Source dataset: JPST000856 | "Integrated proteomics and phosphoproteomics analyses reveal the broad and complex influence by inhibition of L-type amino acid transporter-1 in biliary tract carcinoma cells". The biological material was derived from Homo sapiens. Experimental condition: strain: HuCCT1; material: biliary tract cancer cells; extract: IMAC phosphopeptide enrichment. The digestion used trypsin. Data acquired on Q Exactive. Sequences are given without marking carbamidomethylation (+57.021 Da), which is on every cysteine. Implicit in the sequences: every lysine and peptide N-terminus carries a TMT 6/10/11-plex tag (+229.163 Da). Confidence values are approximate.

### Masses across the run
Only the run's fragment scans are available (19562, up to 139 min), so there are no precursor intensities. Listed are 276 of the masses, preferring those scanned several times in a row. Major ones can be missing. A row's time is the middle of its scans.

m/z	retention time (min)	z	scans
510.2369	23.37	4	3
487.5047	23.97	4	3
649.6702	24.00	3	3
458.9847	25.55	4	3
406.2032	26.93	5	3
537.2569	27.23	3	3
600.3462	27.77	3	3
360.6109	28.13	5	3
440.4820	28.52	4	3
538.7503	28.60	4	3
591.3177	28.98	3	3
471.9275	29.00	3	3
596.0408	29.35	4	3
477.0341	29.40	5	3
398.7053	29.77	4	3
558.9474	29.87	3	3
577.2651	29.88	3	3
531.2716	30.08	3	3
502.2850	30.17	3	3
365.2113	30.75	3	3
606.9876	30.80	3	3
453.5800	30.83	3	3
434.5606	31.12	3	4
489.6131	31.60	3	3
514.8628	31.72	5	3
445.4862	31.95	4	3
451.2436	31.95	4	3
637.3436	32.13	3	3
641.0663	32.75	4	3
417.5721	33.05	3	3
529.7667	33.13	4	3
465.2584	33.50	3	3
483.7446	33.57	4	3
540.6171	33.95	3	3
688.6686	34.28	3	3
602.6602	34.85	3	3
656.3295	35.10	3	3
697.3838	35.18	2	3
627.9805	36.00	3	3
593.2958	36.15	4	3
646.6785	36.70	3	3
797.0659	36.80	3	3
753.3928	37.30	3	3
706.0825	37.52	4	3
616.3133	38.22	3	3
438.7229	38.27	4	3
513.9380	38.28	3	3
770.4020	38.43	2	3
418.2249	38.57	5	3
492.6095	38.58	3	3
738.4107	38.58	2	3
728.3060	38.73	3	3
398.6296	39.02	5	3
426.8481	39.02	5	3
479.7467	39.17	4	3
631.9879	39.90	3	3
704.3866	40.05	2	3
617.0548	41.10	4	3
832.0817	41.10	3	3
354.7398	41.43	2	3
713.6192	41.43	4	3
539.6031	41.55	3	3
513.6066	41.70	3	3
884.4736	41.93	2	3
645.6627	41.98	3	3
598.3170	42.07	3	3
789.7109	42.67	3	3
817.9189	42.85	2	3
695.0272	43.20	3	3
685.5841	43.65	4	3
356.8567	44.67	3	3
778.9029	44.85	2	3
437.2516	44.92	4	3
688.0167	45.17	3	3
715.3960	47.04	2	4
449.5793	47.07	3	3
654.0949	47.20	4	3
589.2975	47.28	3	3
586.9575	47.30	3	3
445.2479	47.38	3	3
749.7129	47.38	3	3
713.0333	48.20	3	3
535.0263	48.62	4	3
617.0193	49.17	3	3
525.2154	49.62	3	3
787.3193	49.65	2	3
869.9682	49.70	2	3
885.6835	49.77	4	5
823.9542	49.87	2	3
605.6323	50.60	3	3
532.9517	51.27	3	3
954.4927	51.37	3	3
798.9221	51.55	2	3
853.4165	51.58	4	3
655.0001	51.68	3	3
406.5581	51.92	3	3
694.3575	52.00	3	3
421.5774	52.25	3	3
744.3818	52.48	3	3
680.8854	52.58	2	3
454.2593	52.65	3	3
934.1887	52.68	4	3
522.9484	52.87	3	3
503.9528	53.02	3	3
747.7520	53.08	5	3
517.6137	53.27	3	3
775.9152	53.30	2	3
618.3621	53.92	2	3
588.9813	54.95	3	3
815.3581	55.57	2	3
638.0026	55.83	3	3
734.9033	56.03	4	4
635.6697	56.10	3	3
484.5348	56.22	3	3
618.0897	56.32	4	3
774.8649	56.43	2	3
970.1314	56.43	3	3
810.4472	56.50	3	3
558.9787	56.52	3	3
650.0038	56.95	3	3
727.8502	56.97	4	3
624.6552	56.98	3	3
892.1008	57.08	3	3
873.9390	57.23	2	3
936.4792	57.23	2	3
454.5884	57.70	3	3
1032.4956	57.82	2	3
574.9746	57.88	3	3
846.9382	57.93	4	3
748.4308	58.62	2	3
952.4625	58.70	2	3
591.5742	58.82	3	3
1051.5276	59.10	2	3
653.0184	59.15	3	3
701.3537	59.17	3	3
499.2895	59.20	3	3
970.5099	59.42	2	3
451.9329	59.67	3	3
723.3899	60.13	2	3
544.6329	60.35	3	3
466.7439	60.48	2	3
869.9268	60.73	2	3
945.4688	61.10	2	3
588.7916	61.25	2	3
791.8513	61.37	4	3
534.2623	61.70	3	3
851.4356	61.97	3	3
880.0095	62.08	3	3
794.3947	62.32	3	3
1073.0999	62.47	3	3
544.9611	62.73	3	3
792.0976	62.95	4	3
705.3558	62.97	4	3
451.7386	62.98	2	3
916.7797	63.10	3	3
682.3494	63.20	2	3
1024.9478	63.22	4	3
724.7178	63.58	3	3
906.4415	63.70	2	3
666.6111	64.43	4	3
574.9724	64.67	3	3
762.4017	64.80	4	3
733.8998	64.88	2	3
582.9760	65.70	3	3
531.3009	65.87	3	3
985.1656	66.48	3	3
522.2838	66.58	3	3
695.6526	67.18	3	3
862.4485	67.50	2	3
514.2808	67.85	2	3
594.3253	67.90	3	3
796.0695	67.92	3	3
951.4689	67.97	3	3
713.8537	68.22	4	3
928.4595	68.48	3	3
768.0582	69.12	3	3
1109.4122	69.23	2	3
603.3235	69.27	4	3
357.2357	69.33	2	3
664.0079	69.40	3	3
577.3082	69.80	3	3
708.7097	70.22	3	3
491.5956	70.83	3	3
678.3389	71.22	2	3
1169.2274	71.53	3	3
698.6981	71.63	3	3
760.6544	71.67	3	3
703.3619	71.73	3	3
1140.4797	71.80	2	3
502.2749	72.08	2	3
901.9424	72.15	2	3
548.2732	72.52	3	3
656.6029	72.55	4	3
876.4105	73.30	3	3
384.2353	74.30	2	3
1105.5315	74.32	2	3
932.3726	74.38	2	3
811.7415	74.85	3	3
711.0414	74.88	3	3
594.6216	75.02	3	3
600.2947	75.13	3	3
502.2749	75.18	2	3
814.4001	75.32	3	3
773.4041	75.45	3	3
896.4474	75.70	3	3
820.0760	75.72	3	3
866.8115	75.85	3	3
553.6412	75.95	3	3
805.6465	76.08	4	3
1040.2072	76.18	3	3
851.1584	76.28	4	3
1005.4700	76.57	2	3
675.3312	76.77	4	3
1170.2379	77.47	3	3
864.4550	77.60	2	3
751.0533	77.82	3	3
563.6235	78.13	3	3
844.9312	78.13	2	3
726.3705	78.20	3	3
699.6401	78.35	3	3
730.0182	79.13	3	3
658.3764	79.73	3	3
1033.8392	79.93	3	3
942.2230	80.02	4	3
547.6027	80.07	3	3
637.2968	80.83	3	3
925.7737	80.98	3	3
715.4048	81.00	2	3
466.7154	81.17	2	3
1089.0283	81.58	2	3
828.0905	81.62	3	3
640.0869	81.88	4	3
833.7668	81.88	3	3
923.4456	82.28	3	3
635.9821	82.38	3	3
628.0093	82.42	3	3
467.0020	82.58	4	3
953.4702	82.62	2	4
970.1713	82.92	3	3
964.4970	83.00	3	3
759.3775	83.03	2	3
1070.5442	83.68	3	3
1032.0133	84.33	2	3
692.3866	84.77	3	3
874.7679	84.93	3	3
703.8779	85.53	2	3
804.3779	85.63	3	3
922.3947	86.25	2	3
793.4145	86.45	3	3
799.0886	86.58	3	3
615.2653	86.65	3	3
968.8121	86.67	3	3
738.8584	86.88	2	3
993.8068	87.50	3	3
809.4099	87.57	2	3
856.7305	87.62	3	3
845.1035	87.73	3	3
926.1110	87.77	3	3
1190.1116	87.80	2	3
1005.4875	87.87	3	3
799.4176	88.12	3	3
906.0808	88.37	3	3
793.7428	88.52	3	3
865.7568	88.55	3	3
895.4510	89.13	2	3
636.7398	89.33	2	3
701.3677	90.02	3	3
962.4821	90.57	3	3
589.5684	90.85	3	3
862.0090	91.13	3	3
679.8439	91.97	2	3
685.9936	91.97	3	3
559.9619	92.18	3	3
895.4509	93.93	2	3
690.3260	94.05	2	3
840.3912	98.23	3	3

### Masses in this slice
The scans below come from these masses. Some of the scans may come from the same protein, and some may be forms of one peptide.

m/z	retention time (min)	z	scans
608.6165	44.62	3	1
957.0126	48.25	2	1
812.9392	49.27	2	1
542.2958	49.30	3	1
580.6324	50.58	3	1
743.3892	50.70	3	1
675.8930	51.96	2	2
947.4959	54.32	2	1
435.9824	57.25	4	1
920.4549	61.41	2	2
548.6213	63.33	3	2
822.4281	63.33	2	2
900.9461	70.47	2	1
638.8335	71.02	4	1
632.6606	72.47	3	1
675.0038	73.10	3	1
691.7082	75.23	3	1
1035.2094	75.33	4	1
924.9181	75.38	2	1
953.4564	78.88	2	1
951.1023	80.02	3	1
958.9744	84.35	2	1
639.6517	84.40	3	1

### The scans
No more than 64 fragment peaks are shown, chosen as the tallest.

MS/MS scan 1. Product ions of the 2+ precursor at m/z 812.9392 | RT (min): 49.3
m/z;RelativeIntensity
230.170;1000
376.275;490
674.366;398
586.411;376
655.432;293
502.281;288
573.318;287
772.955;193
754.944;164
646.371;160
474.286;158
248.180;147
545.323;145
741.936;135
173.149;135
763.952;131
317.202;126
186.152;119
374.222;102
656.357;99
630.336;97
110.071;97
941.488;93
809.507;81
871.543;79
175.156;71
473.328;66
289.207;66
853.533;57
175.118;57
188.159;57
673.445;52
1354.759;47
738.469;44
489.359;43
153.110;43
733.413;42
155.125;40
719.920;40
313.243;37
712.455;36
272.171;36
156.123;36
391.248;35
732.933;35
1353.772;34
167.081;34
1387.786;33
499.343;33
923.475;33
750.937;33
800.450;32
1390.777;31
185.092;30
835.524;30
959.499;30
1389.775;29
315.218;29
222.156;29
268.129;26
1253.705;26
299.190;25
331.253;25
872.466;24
Top hit: SGQATPTS(ph)PIK, 90%
Interpreted peaks: 230.170 is cleaved tag; 376.275 is y1+; 674.366 is b5+; 586.411 is y3+; 655.432 is y4-H3PO4+; 502.281 is b3+; 573.318 is b4+; 646.371 is a5+; 474.286 is a3+; 545.323 is a4+; 763.952 is parent-H3PO4++; 317.202 is b1+; 374.222 is b2+; 656.357 is b5-H2O+; 941.488 is b8-H3PO4+; 289.207 is a1+; 853.533 is y6-H3PO4+; 489.359 is y2+; 872.466 is b7+

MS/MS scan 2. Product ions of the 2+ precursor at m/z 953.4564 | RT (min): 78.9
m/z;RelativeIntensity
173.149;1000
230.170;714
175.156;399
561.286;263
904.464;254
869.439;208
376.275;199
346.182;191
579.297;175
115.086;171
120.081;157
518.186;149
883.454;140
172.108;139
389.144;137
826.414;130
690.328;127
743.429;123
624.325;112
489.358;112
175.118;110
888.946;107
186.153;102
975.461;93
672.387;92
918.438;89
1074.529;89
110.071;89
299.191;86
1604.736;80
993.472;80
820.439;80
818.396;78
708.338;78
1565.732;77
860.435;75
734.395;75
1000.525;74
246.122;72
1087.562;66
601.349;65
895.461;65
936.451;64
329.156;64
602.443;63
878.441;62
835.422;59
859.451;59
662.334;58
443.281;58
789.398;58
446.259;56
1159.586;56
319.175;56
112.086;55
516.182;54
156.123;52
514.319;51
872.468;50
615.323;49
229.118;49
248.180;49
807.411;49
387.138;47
Top hit: unassigned

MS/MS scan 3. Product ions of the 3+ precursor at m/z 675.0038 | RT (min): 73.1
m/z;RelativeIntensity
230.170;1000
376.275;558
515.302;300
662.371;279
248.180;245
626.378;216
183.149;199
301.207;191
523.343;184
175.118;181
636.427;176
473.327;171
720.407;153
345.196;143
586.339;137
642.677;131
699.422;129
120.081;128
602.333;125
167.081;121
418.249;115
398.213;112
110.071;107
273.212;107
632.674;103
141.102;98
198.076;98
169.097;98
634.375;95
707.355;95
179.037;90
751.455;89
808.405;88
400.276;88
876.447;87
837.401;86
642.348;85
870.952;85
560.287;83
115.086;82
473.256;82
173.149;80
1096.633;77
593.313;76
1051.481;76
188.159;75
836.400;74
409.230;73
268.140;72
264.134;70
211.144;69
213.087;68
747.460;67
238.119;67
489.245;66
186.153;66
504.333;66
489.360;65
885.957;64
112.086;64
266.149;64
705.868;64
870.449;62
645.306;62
Top hit: AVDSS(ph)SMREDLFK, 50%; alternatively AVDSSS(ph)MREDLFK, 45%
The site of the modification is ambiguous.
Interpreted peaks (first sequence): 230.170 is cleaved tag; 376.275 is y1+; 515.302 is b3+; 301.207 is b1+; 523.343 is y2+; 636.427 is y3+; 642.677 is parent-H3PO4+++ 13C; 120.081 is imm. F; 602.333 is b4+; 273.212 is a1+; 751.455 is y4+; 400.276 is b2+; 642.348 is parent-H3PO4+++; 112.086 is imm. R-NH3; 705.868 is y10-H3PO4++; 645.306 is b10-H3PO4++

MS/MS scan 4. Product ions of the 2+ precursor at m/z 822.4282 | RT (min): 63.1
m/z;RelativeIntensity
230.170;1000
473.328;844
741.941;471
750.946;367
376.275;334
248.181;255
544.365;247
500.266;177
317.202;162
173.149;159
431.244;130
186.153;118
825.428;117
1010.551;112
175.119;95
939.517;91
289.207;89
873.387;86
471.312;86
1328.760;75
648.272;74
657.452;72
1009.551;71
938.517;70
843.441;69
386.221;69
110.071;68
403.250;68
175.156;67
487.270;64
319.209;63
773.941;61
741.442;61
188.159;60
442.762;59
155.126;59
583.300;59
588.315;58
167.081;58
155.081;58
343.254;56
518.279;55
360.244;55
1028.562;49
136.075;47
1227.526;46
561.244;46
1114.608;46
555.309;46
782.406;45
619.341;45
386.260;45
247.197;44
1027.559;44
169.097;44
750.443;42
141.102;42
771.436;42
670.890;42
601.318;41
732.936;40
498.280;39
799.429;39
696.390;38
Top hit: SNS(ph)M(ox)LELAPK, 99%
Interpreted peaks: 230.170 is cleaved tag; 473.328 is y2+; 376.275 is y1+; 544.365 is y3+; 500.266 is b3-H3PO4+; 317.202 is b1+; 431.244 is b2+; 289.207 is a1+; 657.452 is y4+; 403.250 is a2+

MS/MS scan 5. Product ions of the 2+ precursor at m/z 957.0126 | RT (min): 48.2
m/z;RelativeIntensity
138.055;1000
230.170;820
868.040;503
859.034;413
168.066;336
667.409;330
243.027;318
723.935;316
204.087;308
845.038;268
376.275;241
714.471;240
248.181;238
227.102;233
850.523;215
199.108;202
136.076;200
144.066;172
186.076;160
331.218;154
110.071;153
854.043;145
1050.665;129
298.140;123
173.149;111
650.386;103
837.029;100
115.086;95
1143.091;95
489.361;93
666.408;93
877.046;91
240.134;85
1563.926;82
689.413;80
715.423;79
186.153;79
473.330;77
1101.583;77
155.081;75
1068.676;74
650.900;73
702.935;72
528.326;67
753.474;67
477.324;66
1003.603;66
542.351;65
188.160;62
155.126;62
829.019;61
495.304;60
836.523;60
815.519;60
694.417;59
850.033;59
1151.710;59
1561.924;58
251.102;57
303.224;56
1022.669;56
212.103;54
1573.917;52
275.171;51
Top hit: T(ph)PRT(ph)PRTPQLK, 75%; alternatively T(ph)PRTPRT(ph)PQLK, 10%
The site of the modification is ambiguous.
Interpreted peaks (first sequence): 230.170 is cleaved tag; 376.275 is y1+; 714.471 is y4+; 1050.665 is y7-H2O+; 489.361 is y2+; 1101.583 is b7-H3PO4+; 1068.676 is y7+; 702.935 is y10-H3PO4++; 815.519 is y5+; 1151.710 is y8-H3PO4+

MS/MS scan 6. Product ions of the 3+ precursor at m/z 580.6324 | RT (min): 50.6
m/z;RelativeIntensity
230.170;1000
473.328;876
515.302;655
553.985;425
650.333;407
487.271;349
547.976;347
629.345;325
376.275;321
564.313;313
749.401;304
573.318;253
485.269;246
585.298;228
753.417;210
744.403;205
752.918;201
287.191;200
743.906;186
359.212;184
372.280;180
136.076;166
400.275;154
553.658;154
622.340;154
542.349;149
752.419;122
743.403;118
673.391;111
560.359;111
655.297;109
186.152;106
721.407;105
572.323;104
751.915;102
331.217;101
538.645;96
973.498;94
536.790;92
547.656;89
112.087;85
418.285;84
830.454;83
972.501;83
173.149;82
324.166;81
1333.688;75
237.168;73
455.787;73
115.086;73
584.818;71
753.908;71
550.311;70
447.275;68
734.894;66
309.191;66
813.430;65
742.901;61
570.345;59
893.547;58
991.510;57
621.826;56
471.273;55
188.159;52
Top hit: not identified

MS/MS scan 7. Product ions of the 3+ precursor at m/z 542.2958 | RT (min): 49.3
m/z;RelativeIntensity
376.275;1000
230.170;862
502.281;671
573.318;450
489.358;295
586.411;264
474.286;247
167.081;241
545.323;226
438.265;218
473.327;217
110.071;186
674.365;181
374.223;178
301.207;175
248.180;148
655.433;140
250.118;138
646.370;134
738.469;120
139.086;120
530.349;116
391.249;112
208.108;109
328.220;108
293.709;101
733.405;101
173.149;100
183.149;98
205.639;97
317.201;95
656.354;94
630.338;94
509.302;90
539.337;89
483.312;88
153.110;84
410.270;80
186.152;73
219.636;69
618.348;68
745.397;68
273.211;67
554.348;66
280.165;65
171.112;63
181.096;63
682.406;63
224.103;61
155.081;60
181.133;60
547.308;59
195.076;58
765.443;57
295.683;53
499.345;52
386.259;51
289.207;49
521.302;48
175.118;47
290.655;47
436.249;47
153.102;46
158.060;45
The same neutral mass as scan 1, at another charge and at about the same time. Shared peaks include that scan's b1+, b2+, b3+, b4+, b5+, y1+, y2+ and y3+.
Top hit: SGQATPTS(ph)PIK, 98%
Interpreted peaks: 376.275 is y1+; 230.170 is cleaved tag; 502.281 is b3+; 573.318 is b4+; 489.358 is y2+; 586.411 is y3+; 474.286 is a3+; 545.323 is a4+; 674.365 is b5+; 374.223 is b2+; 655.433 is y4-H3PO4+; 646.370 is a5+; 328.220 is y4-H3PO4++; 293.709 is y3++; 317.201 is b1+; 656.354 is b5-H2O+; 289.207 is a1+

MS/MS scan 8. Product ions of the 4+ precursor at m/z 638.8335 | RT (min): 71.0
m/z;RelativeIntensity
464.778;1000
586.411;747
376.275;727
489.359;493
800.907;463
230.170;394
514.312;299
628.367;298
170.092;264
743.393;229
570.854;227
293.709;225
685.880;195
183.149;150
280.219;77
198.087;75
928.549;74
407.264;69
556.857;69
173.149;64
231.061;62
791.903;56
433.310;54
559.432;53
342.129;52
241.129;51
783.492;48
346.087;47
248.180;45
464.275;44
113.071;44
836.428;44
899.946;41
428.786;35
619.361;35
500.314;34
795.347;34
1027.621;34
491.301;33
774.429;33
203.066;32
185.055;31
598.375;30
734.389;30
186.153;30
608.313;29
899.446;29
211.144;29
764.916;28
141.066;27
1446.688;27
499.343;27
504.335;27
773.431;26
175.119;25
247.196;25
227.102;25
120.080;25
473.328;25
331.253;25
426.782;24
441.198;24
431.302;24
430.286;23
Top hit: KPEDVLDDDDAGS(ph)APLK, 99%
Interpreted peaks: 464.778 is b4++; 586.411 is y3+; 376.275 is y1+; 489.359 is y2+; 800.907 is b10++; 230.170 is cleaved tag; 514.312 is b5++; 628.367 is b7++; 743.393 is b9++; 570.854 is b6++; 293.709 is y3++; 685.880 is b8++; 183.149 is internal PL-CO; 928.549 is b4+; 407.264 is b3++; 231.061 is internal DD; 791.903 is b10-H2O++; 559.432 is a1+; 342.129 is internal PED; 783.492 is y6-H3PO4+; 346.087 is internal DDD; 836.428 is b11++; 899.946 is b13-H3PO4++ 13C; 619.361 is b7-H2O++; 1027.621 is b5+; 203.066 is internal DD-CO; 734.389 is b9-H2O++; 899.446 is b13-H3PO4++; 211.144 is internal PL; 227.102 is internal PE; 441.198 is internal PEDV

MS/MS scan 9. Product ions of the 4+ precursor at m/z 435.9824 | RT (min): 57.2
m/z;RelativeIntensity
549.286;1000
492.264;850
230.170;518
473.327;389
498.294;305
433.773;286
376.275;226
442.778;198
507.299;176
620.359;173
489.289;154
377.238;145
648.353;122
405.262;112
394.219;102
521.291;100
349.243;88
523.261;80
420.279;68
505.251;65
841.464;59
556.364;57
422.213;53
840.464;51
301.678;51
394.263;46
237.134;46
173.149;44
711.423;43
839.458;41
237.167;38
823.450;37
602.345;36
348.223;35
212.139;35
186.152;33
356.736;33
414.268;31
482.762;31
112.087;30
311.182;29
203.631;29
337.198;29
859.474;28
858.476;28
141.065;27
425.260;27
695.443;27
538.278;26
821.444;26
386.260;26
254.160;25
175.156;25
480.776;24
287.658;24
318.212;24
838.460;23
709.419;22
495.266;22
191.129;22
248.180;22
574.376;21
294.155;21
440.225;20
Top hit: FDGVEGPRT(ph)PK, 99%
Interpreted peaks: 549.286 is b3+; 492.264 is b2+; 230.170 is cleaved tag; 473.327 is y2+; 498.294 is y7-H3PO4++; 433.773 is y6-H3PO4++; 376.275 is y1+; 620.359 is a4+; 377.238 is b1+; 648.353 is b4+; 405.262 is y5-H3PO4++; 521.291 is a3+; 349.243 is a1+; 556.364 is y3-H3PO4+; 237.167 is y2++; 356.736 is y4-H3PO4++; 482.762 is y6++; 112.087 is imm. R-NH3; 311.182 is internal GPR; 538.278 is y7-H2O++; 254.160 is internal PR; 440.225 is internal EGPR

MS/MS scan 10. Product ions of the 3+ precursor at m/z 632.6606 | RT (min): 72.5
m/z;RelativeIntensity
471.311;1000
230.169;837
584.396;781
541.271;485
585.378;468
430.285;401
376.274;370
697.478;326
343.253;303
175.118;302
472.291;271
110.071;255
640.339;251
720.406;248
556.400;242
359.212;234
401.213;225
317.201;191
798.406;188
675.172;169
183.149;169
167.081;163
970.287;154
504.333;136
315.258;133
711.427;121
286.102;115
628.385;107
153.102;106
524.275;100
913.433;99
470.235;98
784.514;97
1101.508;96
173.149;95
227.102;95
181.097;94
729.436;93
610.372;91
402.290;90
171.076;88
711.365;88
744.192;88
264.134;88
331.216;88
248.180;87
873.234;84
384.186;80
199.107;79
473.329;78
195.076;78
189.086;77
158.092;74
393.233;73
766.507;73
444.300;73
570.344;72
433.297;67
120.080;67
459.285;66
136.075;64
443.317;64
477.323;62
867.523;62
Top hit: IQIISTDS(ph)AVASPQ(deam)R, 65%
Interpreted peaks: 471.311 is b2+; 230.169 is cleaved tag; 584.396 is b3+; 541.271 is y5-H2O+; 697.478 is b4+; 343.253 is b1+; 175.118 is y1+; 640.339 is y6-H2O+; 556.400 is a3+; 401.213 is y3+; 798.406 is y8-H3PO4+; 315.258 is a1+; 913.433 is y9-H3PO4+; 470.235 is y4-H2O+; 784.514 is b5+; 1101.508 is y11-H3PO4+; 227.102 is internal PQ(deam); 171.076 is internal ST-H2O; 384.186 is y3-NH3+; 199.107 is internal PQ(deam)-CO; 189.086 is internal ST; 158.092 is y1-NH3+; 766.507 is b5-H2O+; 443.317 is a2+

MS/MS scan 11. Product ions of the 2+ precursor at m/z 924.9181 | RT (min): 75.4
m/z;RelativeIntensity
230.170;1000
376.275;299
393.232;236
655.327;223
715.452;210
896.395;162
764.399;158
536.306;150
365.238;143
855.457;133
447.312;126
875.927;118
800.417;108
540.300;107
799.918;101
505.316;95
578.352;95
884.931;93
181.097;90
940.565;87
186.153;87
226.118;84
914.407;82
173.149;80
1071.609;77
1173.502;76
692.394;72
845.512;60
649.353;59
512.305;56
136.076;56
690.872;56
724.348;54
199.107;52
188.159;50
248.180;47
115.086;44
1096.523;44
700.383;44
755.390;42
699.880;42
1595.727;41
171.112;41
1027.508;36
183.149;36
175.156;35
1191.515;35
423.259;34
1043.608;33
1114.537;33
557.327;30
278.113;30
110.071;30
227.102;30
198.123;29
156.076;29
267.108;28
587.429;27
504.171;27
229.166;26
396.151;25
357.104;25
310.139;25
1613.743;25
Top hit: YFDS(ph)GDYNMAK, 99%
Interpreted peaks: 230.170 is cleaved tag; 376.275 is y1+; 393.232 is b1+; 655.327 is b3+; 896.395 is b6-H3PO4+; 365.238 is a1+; 855.457 is y5+; 447.312 is y2+; 875.927 is parent-H3PO4++; 540.300 is b2+; 578.352 is y3+; 1173.502 is b8-H3PO4+; 692.394 is y4+; 512.305 is a2+; 136.076 is imm. Y; 724.348 is b4-H3PO4+; 1096.523 is y8-H3PO4+; 1027.508 is y7+

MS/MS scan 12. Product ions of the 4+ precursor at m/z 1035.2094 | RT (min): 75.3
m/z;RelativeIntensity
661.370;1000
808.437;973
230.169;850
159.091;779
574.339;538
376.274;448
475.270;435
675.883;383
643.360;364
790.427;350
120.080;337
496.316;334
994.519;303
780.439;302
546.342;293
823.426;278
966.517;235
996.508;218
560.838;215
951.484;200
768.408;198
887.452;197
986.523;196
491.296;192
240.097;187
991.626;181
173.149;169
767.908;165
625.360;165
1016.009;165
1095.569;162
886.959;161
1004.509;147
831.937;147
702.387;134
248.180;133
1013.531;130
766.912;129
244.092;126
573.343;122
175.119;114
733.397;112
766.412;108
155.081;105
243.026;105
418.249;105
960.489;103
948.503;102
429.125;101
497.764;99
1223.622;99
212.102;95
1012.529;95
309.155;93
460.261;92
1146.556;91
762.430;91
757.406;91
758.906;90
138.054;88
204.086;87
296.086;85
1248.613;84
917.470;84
Top hit: STGVSFWTQDS(ph)DENEQEQQS(ph)DTEEGSNKK, 98%
Interpreted peaks: 661.370 is b5+; 808.437 is b6+; 230.169 is cleaved tag; 159.091 is imm. W; 574.339 is b4+; 376.274 is y1+; 475.270 is b3+; 675.883 is y8++; 643.360 is b5-H2O+; 790.427 is b6-H2O+; 120.080 is imm. F; 496.316 is y5++; 994.519 is b7+; 780.439 is a6+; 546.342 is a4+; 966.517 is a7+; 560.838 is y6++; 768.408 is y10-H3PO4++ 13C; 991.626 is y5+; 767.908 is y10-H3PO4++; 625.360 is y7++; 1095.569 is b8+; 831.937 is y11-H3PO4++; 244.092 is internal QD; 733.397 is y9++; 418.249 is b2+; 960.489 is y13-H3PO4++; 1223.622 is b9+

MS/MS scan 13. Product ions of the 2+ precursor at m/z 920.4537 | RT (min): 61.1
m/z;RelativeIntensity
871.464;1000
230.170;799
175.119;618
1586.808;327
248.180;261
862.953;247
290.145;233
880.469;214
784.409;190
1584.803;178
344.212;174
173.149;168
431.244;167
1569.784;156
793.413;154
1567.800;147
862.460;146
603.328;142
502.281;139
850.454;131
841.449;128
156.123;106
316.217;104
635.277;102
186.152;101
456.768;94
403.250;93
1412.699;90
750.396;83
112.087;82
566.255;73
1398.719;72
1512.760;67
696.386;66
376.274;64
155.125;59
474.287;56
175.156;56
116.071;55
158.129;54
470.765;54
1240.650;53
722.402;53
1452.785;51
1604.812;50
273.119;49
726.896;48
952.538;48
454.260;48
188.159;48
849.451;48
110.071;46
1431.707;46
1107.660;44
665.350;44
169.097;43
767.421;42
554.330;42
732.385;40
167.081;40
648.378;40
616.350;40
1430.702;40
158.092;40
Top hit: NSATFKS(ph)FEDR, 99%
Interpreted peaks: 871.464 is parent-H3PO4++; 230.170 is cleaved tag; 175.119 is y1+; 290.145 is y2+; 784.409 is b10-H3PO4++; 344.212 is b1+; 431.244 is b2+; 1567.800 is b10-H3PO4+; 603.328 is b4+; 502.281 is b3+; 316.217 is a1+; 635.277 is y5-H3PO4+; 403.250 is a2+; 750.396 is b5+; 112.087 is imm. R-NH3; 566.255 is y4+; 1398.719 is y10-H3PO4+; 474.287 is a3+; 1240.650 is y8-H3PO4+; 722.402 is a5+; 1452.785 is b9-H3PO4+; 273.119 is y2-NH3+; 726.896 is b9-H3PO4++; 1107.660 is b6+; 554.330 is b6++; 732.385 is b5-H2O+; 158.092 is y1-NH3+

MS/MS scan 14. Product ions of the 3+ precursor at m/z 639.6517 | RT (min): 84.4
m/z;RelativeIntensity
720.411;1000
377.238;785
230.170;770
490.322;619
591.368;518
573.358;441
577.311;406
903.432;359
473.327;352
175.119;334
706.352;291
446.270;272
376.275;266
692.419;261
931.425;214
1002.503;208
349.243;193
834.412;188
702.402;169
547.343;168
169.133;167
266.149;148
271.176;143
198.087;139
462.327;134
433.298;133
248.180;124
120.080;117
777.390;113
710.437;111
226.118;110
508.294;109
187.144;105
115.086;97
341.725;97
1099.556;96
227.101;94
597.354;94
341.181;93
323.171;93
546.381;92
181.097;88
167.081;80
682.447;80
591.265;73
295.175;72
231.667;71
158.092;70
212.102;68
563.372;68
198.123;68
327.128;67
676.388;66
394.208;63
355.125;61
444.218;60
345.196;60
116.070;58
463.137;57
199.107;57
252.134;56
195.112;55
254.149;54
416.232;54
Top hit: FITEPVS(ph)GAEMGTLR, 99%
Interpreted peaks: 720.411 is b4+; 377.238 is b1+; 230.170 is cleaved tag; 490.322 is b2+; 591.368 is b3+; 573.358 is b3-H2O+; 577.311 is y5+; 903.432 is y9-H3PO4+; 175.119 is y1+; 706.352 is y6+; 446.270 is y4+; 692.419 is a4+; 1002.503 is y10-H3PO4+; 349.243 is a1+; 834.412 is y8+; 702.402 is b4-H2O+; 271.176 is y2-NH3+; 462.327 is a2+; 120.080 is imm. F; 777.390 is y7+; 1099.556 is y11-H3PO4+; 227.101 is internal EP; 158.092 is y1-NH3+; 563.372 is a3+; 199.107 is internal EP-CO

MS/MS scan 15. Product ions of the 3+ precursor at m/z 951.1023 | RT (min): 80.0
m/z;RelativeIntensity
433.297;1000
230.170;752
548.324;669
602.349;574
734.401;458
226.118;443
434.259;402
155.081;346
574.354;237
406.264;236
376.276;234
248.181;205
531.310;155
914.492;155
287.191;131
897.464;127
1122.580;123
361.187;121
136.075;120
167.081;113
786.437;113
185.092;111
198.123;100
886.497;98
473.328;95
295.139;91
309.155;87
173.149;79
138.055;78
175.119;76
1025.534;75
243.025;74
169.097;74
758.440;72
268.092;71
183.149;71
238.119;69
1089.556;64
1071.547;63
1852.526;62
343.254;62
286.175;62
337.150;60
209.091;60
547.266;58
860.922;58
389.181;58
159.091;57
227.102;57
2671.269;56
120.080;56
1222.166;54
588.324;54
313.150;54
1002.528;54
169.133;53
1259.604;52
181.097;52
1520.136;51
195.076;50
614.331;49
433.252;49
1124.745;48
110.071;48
Top hit: GFPAPSQS(ph)STSDEEPGAYWN(deam)GK, 90%
Interpreted peaks: 433.297 is y2+; 230.170 is cleaved tag; 548.324 is y3+; 602.349 is b4+; 734.401 is y4+; 226.118 is internal PGA; 434.259 is b2+; 155.081 is internal PG; 574.354 is a4+; 406.264 is a2+; 376.276 is y1+; 531.310 is b3+; 914.492 is b7+; 287.191 is b1+; 897.464 is y5+; 1122.580 is y8+; 136.075 is imm. Y; 167.081 is internal PS-H2O; 786.437 is b6+; 185.092 is internal PS; 886.497 is a7+; 295.139 is internal PSQ-H2O; 1025.534 is y7+; 169.097 is internal PA; 758.440 is a6+; 209.091 is internal EP-H2O; 389.181 is internal PGAY; 159.091 is imm. W; 227.102 is internal EP; 120.080 is imm. F; 313.150 is internal PSQ

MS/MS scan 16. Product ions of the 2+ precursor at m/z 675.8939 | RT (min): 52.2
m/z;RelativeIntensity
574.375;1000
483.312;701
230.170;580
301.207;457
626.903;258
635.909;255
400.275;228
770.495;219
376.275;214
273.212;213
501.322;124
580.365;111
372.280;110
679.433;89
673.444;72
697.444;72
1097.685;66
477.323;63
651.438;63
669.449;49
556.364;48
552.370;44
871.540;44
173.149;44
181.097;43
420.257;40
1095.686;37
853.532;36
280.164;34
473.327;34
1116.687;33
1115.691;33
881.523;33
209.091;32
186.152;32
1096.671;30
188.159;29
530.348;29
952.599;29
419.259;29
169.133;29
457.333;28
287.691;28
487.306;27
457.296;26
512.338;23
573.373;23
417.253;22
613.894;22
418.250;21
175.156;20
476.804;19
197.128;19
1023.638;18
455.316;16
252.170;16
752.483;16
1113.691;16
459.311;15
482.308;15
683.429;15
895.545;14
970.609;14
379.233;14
Top hit: AVT(ph)PVPTK, 99%
Interpreted peaks: 574.375 is y3+; 483.312 is b3-H3PO4+; 230.170 is cleaved tag; 301.207 is b1+; 626.903 is parent-H3PO4++; 400.275 is b2+; 770.495 is y5+; 376.275 is y1+; 273.212 is a1+; 580.365 is b4-H3PO4+; 372.280 is a2+; 679.433 is b5-H3PO4+; 673.444 is y4+; 477.323 is y2+; 556.364 is y3-H2O+; 853.532 is y6-H3PO4+; 952.599 is y7-H3PO4+; 169.133 is internal PV-CO; 476.804 is y7-H3PO4++; 197.128 is internal PV; 752.483 is y5-H2O+; 459.311 is y2-H2O+

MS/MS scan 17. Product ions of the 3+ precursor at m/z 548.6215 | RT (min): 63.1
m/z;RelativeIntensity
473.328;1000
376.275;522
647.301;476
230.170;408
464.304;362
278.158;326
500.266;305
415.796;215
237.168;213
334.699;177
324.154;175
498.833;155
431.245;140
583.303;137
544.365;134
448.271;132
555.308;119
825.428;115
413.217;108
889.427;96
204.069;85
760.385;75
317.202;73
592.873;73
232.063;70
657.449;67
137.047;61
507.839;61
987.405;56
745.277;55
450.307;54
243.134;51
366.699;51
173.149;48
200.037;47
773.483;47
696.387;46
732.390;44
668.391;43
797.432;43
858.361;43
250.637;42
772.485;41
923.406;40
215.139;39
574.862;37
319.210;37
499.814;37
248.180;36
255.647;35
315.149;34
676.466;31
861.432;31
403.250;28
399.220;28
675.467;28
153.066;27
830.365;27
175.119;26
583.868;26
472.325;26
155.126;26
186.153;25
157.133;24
The same neutral mass as scan 4, in a different charge state and at about the same time. Recurring here: scan 4's b1+, b2+, y1+, y2+, y3+ and y4+.
Top hit: SNS(ph)M(ox)LELAPK, 99%
Interpreted peaks: 473.328 is y2+; 376.275 is y1+; 647.301 is b4-H3PO4+; 230.170 is cleaved tag; 500.266 is b3-H3PO4+; 237.168 is y2++; 431.245 is b2+; 544.365 is y3+; 889.427 is b6-H3PO4+; 760.385 is b5-H3PO4+; 317.202 is b1+; 657.449 is y4+; 987.405 is b6+; 745.277 is b4+; 243.134 is internal LE; 858.361 is b5+; 923.406 is b6-CH4SO+; 215.139 is internal LE-CO; 403.250 is a2+; 830.365 is a5+

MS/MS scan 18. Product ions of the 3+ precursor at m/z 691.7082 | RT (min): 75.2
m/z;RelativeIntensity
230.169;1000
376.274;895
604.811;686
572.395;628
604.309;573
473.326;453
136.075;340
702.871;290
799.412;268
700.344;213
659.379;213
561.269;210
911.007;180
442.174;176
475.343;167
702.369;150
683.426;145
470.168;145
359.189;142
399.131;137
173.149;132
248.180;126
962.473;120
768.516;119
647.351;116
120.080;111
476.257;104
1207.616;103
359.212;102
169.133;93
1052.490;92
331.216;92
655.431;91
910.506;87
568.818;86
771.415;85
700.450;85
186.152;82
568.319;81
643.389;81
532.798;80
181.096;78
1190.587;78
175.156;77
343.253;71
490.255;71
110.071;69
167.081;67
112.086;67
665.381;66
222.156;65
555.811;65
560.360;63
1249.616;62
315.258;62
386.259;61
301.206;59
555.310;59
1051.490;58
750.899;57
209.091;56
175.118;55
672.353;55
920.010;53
Top hit: ESDRVYLDLT(ph)PVK, 99%
Interpreted peaks: 230.169 is cleaved tag; 376.274 is y1+; 604.811 is b8++ 13C; 572.395 is y3+; 604.309 is b8++; 136.075 is imm. Y; 799.412 is b5-NH3+; 700.344 is b4-NH3+; 561.269 is b3+; 475.343 is y2+; 702.369 is b10-H3PO4++; 359.189 is b4++; 962.473 is b6-NH3+; 768.516 is y5-H3PO4+; 1207.616 is b8+; 359.212 is b1+; 331.216 is a1+; 655.431 is y4-H3PO4+; 1190.587 is b8-NH3+; 490.255 is b6++; 112.086 is imm. R-NH3; 750.899 is b11-H3PO4++

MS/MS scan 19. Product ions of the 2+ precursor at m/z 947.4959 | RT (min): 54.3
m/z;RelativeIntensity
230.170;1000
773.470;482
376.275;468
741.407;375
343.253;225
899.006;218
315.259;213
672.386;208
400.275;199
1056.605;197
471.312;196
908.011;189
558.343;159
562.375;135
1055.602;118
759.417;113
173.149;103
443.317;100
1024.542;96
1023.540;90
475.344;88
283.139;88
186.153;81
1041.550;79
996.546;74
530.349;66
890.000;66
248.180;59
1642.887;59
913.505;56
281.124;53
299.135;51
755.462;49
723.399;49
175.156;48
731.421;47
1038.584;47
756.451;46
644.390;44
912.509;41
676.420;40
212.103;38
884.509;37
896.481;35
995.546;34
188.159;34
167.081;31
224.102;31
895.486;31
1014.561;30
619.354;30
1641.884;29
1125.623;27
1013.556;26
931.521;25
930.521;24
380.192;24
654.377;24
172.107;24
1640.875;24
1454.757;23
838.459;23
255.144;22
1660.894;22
Top hit: LGASNS(ph)PGQPNSVK, 99%
Interpreted peaks: 230.170 is cleaved tag; 773.470 is y5+; 376.275 is y1+; 741.407 is b6-H3PO4+; 343.253 is b1+; 315.259 is a1+; 672.386 is b5+; 400.275 is b2+; 471.312 is b3+; 558.343 is b4+; 562.375 is y3+; 1055.602 is y8+; 443.317 is a3+; 1024.542 is b9-H3PO4+ 13C; 1023.540 is b9-H3PO4+; 475.344 is y2+; 283.139 is internal PGQ; 530.349 is a4+; 281.124 is internal PNS-H2O; 299.135 is internal PNS; 755.462 is y5-H2O+; 1038.584 is y8-NH3+; 644.390 is a5+; 676.420 is y4+; 212.103 is internal PN; 884.509 is y6-NH3+; 895.486 is b8-H3PO4+; 380.192 is internal PGQP; 654.377 is b5-H2O+; 838.459 is b7-H3PO4+

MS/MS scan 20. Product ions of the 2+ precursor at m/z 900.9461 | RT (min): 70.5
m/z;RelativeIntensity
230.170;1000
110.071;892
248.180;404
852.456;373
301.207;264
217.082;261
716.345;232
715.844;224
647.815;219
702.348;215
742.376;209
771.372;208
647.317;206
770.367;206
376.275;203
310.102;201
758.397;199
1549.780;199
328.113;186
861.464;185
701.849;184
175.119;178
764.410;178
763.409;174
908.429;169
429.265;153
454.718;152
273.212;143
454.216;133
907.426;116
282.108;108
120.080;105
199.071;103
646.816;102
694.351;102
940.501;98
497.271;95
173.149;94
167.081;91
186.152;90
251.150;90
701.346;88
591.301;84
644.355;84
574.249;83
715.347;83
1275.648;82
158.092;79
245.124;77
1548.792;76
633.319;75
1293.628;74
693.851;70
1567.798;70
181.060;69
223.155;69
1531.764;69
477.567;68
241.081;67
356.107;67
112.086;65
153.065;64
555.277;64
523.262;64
Top hit: AQSQNLS(ph)PLSGFSR, 85%
Interpreted peaks: 230.170 is cleaved tag; 301.207 is b1+; 702.348 is y13-H3PO4++ 13C; 758.397 is b5+; 701.849 is y13-H3PO4++; 175.119 is y1+; 763.409 is y7+; 429.265 is b2+; 273.212 is a1+; 120.080 is imm. F; 940.501 is b7-H3PO4+; 644.355 is b4+; 158.092 is y1-NH3+; 245.124 is y2-NH3+; 112.086 is imm. R-NH3

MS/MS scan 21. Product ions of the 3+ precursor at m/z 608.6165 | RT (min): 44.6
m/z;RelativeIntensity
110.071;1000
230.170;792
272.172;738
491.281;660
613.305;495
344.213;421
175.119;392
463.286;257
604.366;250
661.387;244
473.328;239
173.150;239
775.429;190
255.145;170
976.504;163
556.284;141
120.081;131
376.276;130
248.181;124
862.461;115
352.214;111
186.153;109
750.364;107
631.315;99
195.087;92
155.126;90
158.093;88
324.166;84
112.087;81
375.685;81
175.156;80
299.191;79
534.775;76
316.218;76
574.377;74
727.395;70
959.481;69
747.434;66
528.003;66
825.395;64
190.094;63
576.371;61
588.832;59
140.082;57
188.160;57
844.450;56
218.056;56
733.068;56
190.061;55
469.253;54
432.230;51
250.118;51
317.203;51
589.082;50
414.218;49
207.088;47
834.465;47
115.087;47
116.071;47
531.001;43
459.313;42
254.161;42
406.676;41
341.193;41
Top hit: NFIGNSNHGSQS(ph)PR, 98%
Interpreted peaks: 110.071 is imm. H; 230.170 is cleaved tag; 272.172 is y2+; 491.281 is b2+; 613.305 is y6-H3PO4+; 344.213 is b1+; 175.119 is y1+; 463.286 is a2+; 604.366 is b3+; 661.387 is b4+; 775.429 is b5+; 255.145 is y2-NH3+; 976.504 is b7+; 556.284 is y5-H3PO4+; 120.081 is imm. F; 862.461 is b6+; 750.364 is y7-H3PO4+; 195.087 is internal HG; 158.093 is y1-NH3+; 112.087 is imm. R-NH3; 375.685 is y7-H3PO4++; 316.218 is a1+; 959.481 is b7-NH3+; 747.434 is a5+; 576.371 is a3+; 844.450 is b6-H2O+; 469.253 is y4-H3PO4+; 834.465 is a6+; 254.161 is y2-H2O+; 341.193 is y3-H3PO4+

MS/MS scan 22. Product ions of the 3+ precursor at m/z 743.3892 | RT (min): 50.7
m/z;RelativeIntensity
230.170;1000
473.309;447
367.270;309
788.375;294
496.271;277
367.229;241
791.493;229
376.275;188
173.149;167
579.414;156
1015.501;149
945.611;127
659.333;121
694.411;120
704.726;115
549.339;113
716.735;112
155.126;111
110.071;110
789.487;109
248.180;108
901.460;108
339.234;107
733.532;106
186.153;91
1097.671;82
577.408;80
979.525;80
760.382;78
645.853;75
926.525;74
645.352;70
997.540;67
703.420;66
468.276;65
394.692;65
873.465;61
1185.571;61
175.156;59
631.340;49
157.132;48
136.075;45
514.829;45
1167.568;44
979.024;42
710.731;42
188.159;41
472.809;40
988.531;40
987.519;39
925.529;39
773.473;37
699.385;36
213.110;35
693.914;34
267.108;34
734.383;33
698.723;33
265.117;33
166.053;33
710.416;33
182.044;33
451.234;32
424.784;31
Top hit: HEYELNST(ph)PDKK, 98%
Interpreted peaks: 230.170 is cleaved tag; 473.309 is y4++; 367.270 is y2++; 788.375 is b4+; 496.271 is b2+; 367.229 is b1+; 376.275 is y1+; 1015.501 is b6+; 945.611 is y4+; 659.333 is b3+; 110.071 is imm. H; 901.460 is b5+; 339.234 is a1+; 733.532 is y2+; 760.382 is a4+; 468.276 is a2+; 394.692 is b4++; 873.465 is a5+; 1185.571 is b8-H3PO4+; 631.340 is a3+; 136.075 is imm. Y; 514.829 is y5-H3PO4++; 710.731 is parent-H3PO4+++; 451.234 is b5++; 424.784 is y3++

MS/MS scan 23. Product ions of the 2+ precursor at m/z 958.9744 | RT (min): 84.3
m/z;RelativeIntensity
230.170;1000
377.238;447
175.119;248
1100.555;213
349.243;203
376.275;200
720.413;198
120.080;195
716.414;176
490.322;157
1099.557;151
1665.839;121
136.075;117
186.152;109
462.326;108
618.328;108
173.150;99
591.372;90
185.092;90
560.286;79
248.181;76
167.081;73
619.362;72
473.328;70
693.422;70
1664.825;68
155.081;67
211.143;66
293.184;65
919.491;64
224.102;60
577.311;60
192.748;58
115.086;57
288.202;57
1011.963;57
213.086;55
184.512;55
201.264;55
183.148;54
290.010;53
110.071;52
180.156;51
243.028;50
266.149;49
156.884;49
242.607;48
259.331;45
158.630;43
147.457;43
Same neutral mass as scan 14, at another charge and at about the same time. Recurring here: that scan's b1+, b2+, b3+, b4+, y1+ and y5+.
Top hit: FITEPVS(ph)GAEMGTLR, 98%
Interpreted peaks: 230.170 is cleaved tag; 377.238 is b1+; 175.119 is y1+; 349.243 is a1+; 720.413 is b4+; 120.080 is imm. F; 490.322 is b2+; 1099.557 is y11-H3PO4+; 462.326 is a2+; 591.372 is b3+; 560.286 is y5-NH3+; 577.311 is y5+; 288.202 is y2+

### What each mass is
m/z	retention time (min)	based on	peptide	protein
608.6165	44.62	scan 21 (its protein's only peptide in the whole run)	NFIGNSNHGSQS(ph)PR	MECOM (rests on one peptide)
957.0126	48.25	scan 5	T(ph)PRT(ph)PRTPQLK (site uncertain)	LARP1
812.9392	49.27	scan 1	SGQATPTS(ph)PIK	PPP1R12A
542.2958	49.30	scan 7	SGQATPTS(ph)PIK	PPP1R12A
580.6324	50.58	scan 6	unknown	-
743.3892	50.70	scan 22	HEYELNST(ph)PDKK	TASOR
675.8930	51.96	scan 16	AVT(ph)PVPTK	LARP1
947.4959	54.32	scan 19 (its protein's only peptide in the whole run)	LGASNS(ph)PGQPNSVK	RBM25 (rests on one peptide)
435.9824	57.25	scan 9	FDGVEGPRT(ph)PK	LARP1
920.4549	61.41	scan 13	NSATFKS(ph)FEDR	TPD52L2
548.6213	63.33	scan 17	SNS(ph)M(ox)LELAPK	CGN
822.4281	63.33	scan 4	SNS(ph)M(ox)LELAPK	CGN
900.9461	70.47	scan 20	AQSQNLS(ph)PLSGFSR	CGN
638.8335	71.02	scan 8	KPEDVLDDDDAGS(ph)APLK	BSG
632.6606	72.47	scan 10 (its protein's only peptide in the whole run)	IQIISTDS(ph)AVASPQ(deam)R (uncertain)	NR2C2, if the peptide is right (rests on one peptide)
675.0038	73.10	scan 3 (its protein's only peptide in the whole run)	AVDSS(ph)SMREDLFK (site uncertain)	TCERG1 (rests on one peptide)
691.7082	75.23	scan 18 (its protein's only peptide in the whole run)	ESDRVYLDLT(ph)PVK	AFAP1L2 (rests on one peptide)
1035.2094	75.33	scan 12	STGVSFWTQDS(ph)DENEQEQQS(ph)DTEEGSNKK	PPP1R12A
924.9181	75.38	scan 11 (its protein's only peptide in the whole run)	YFDS(ph)GDYNMAK	ENSA (or a close relative) (rests on one peptide)
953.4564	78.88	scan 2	unknown	-
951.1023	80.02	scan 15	GFPAPSQS(ph)STSDEEPGAYWN(deam)GK	CGN
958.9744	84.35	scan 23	FITEPVS(ph)GAEMGTLR	CGN
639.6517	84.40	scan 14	FITEPVS(ph)GAEMGTLR	CGN

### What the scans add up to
- Scans 1, 7 and 12: 2 peptides of Protein phosphatase 1 regulatory subunit 12A (PPP1R12A, O14974). These scans cover residues 402-412 and 852-880 of its 1030 residues.
- Scans 4, 14, 15, 17, 20 and 23: 4 peptides of Cingulin (CGN, Q9P2M7). These scans cover residues 22-36, 110-131, 153-162 and 252-265 of its 1203 residues.
- Scans 5, 9 and 16: 3 peptides of La-related protein 1 (LARP1, Q6PKG0). These scans cover residues 368-378, 524-531 and 782-792 of its 1096 residues.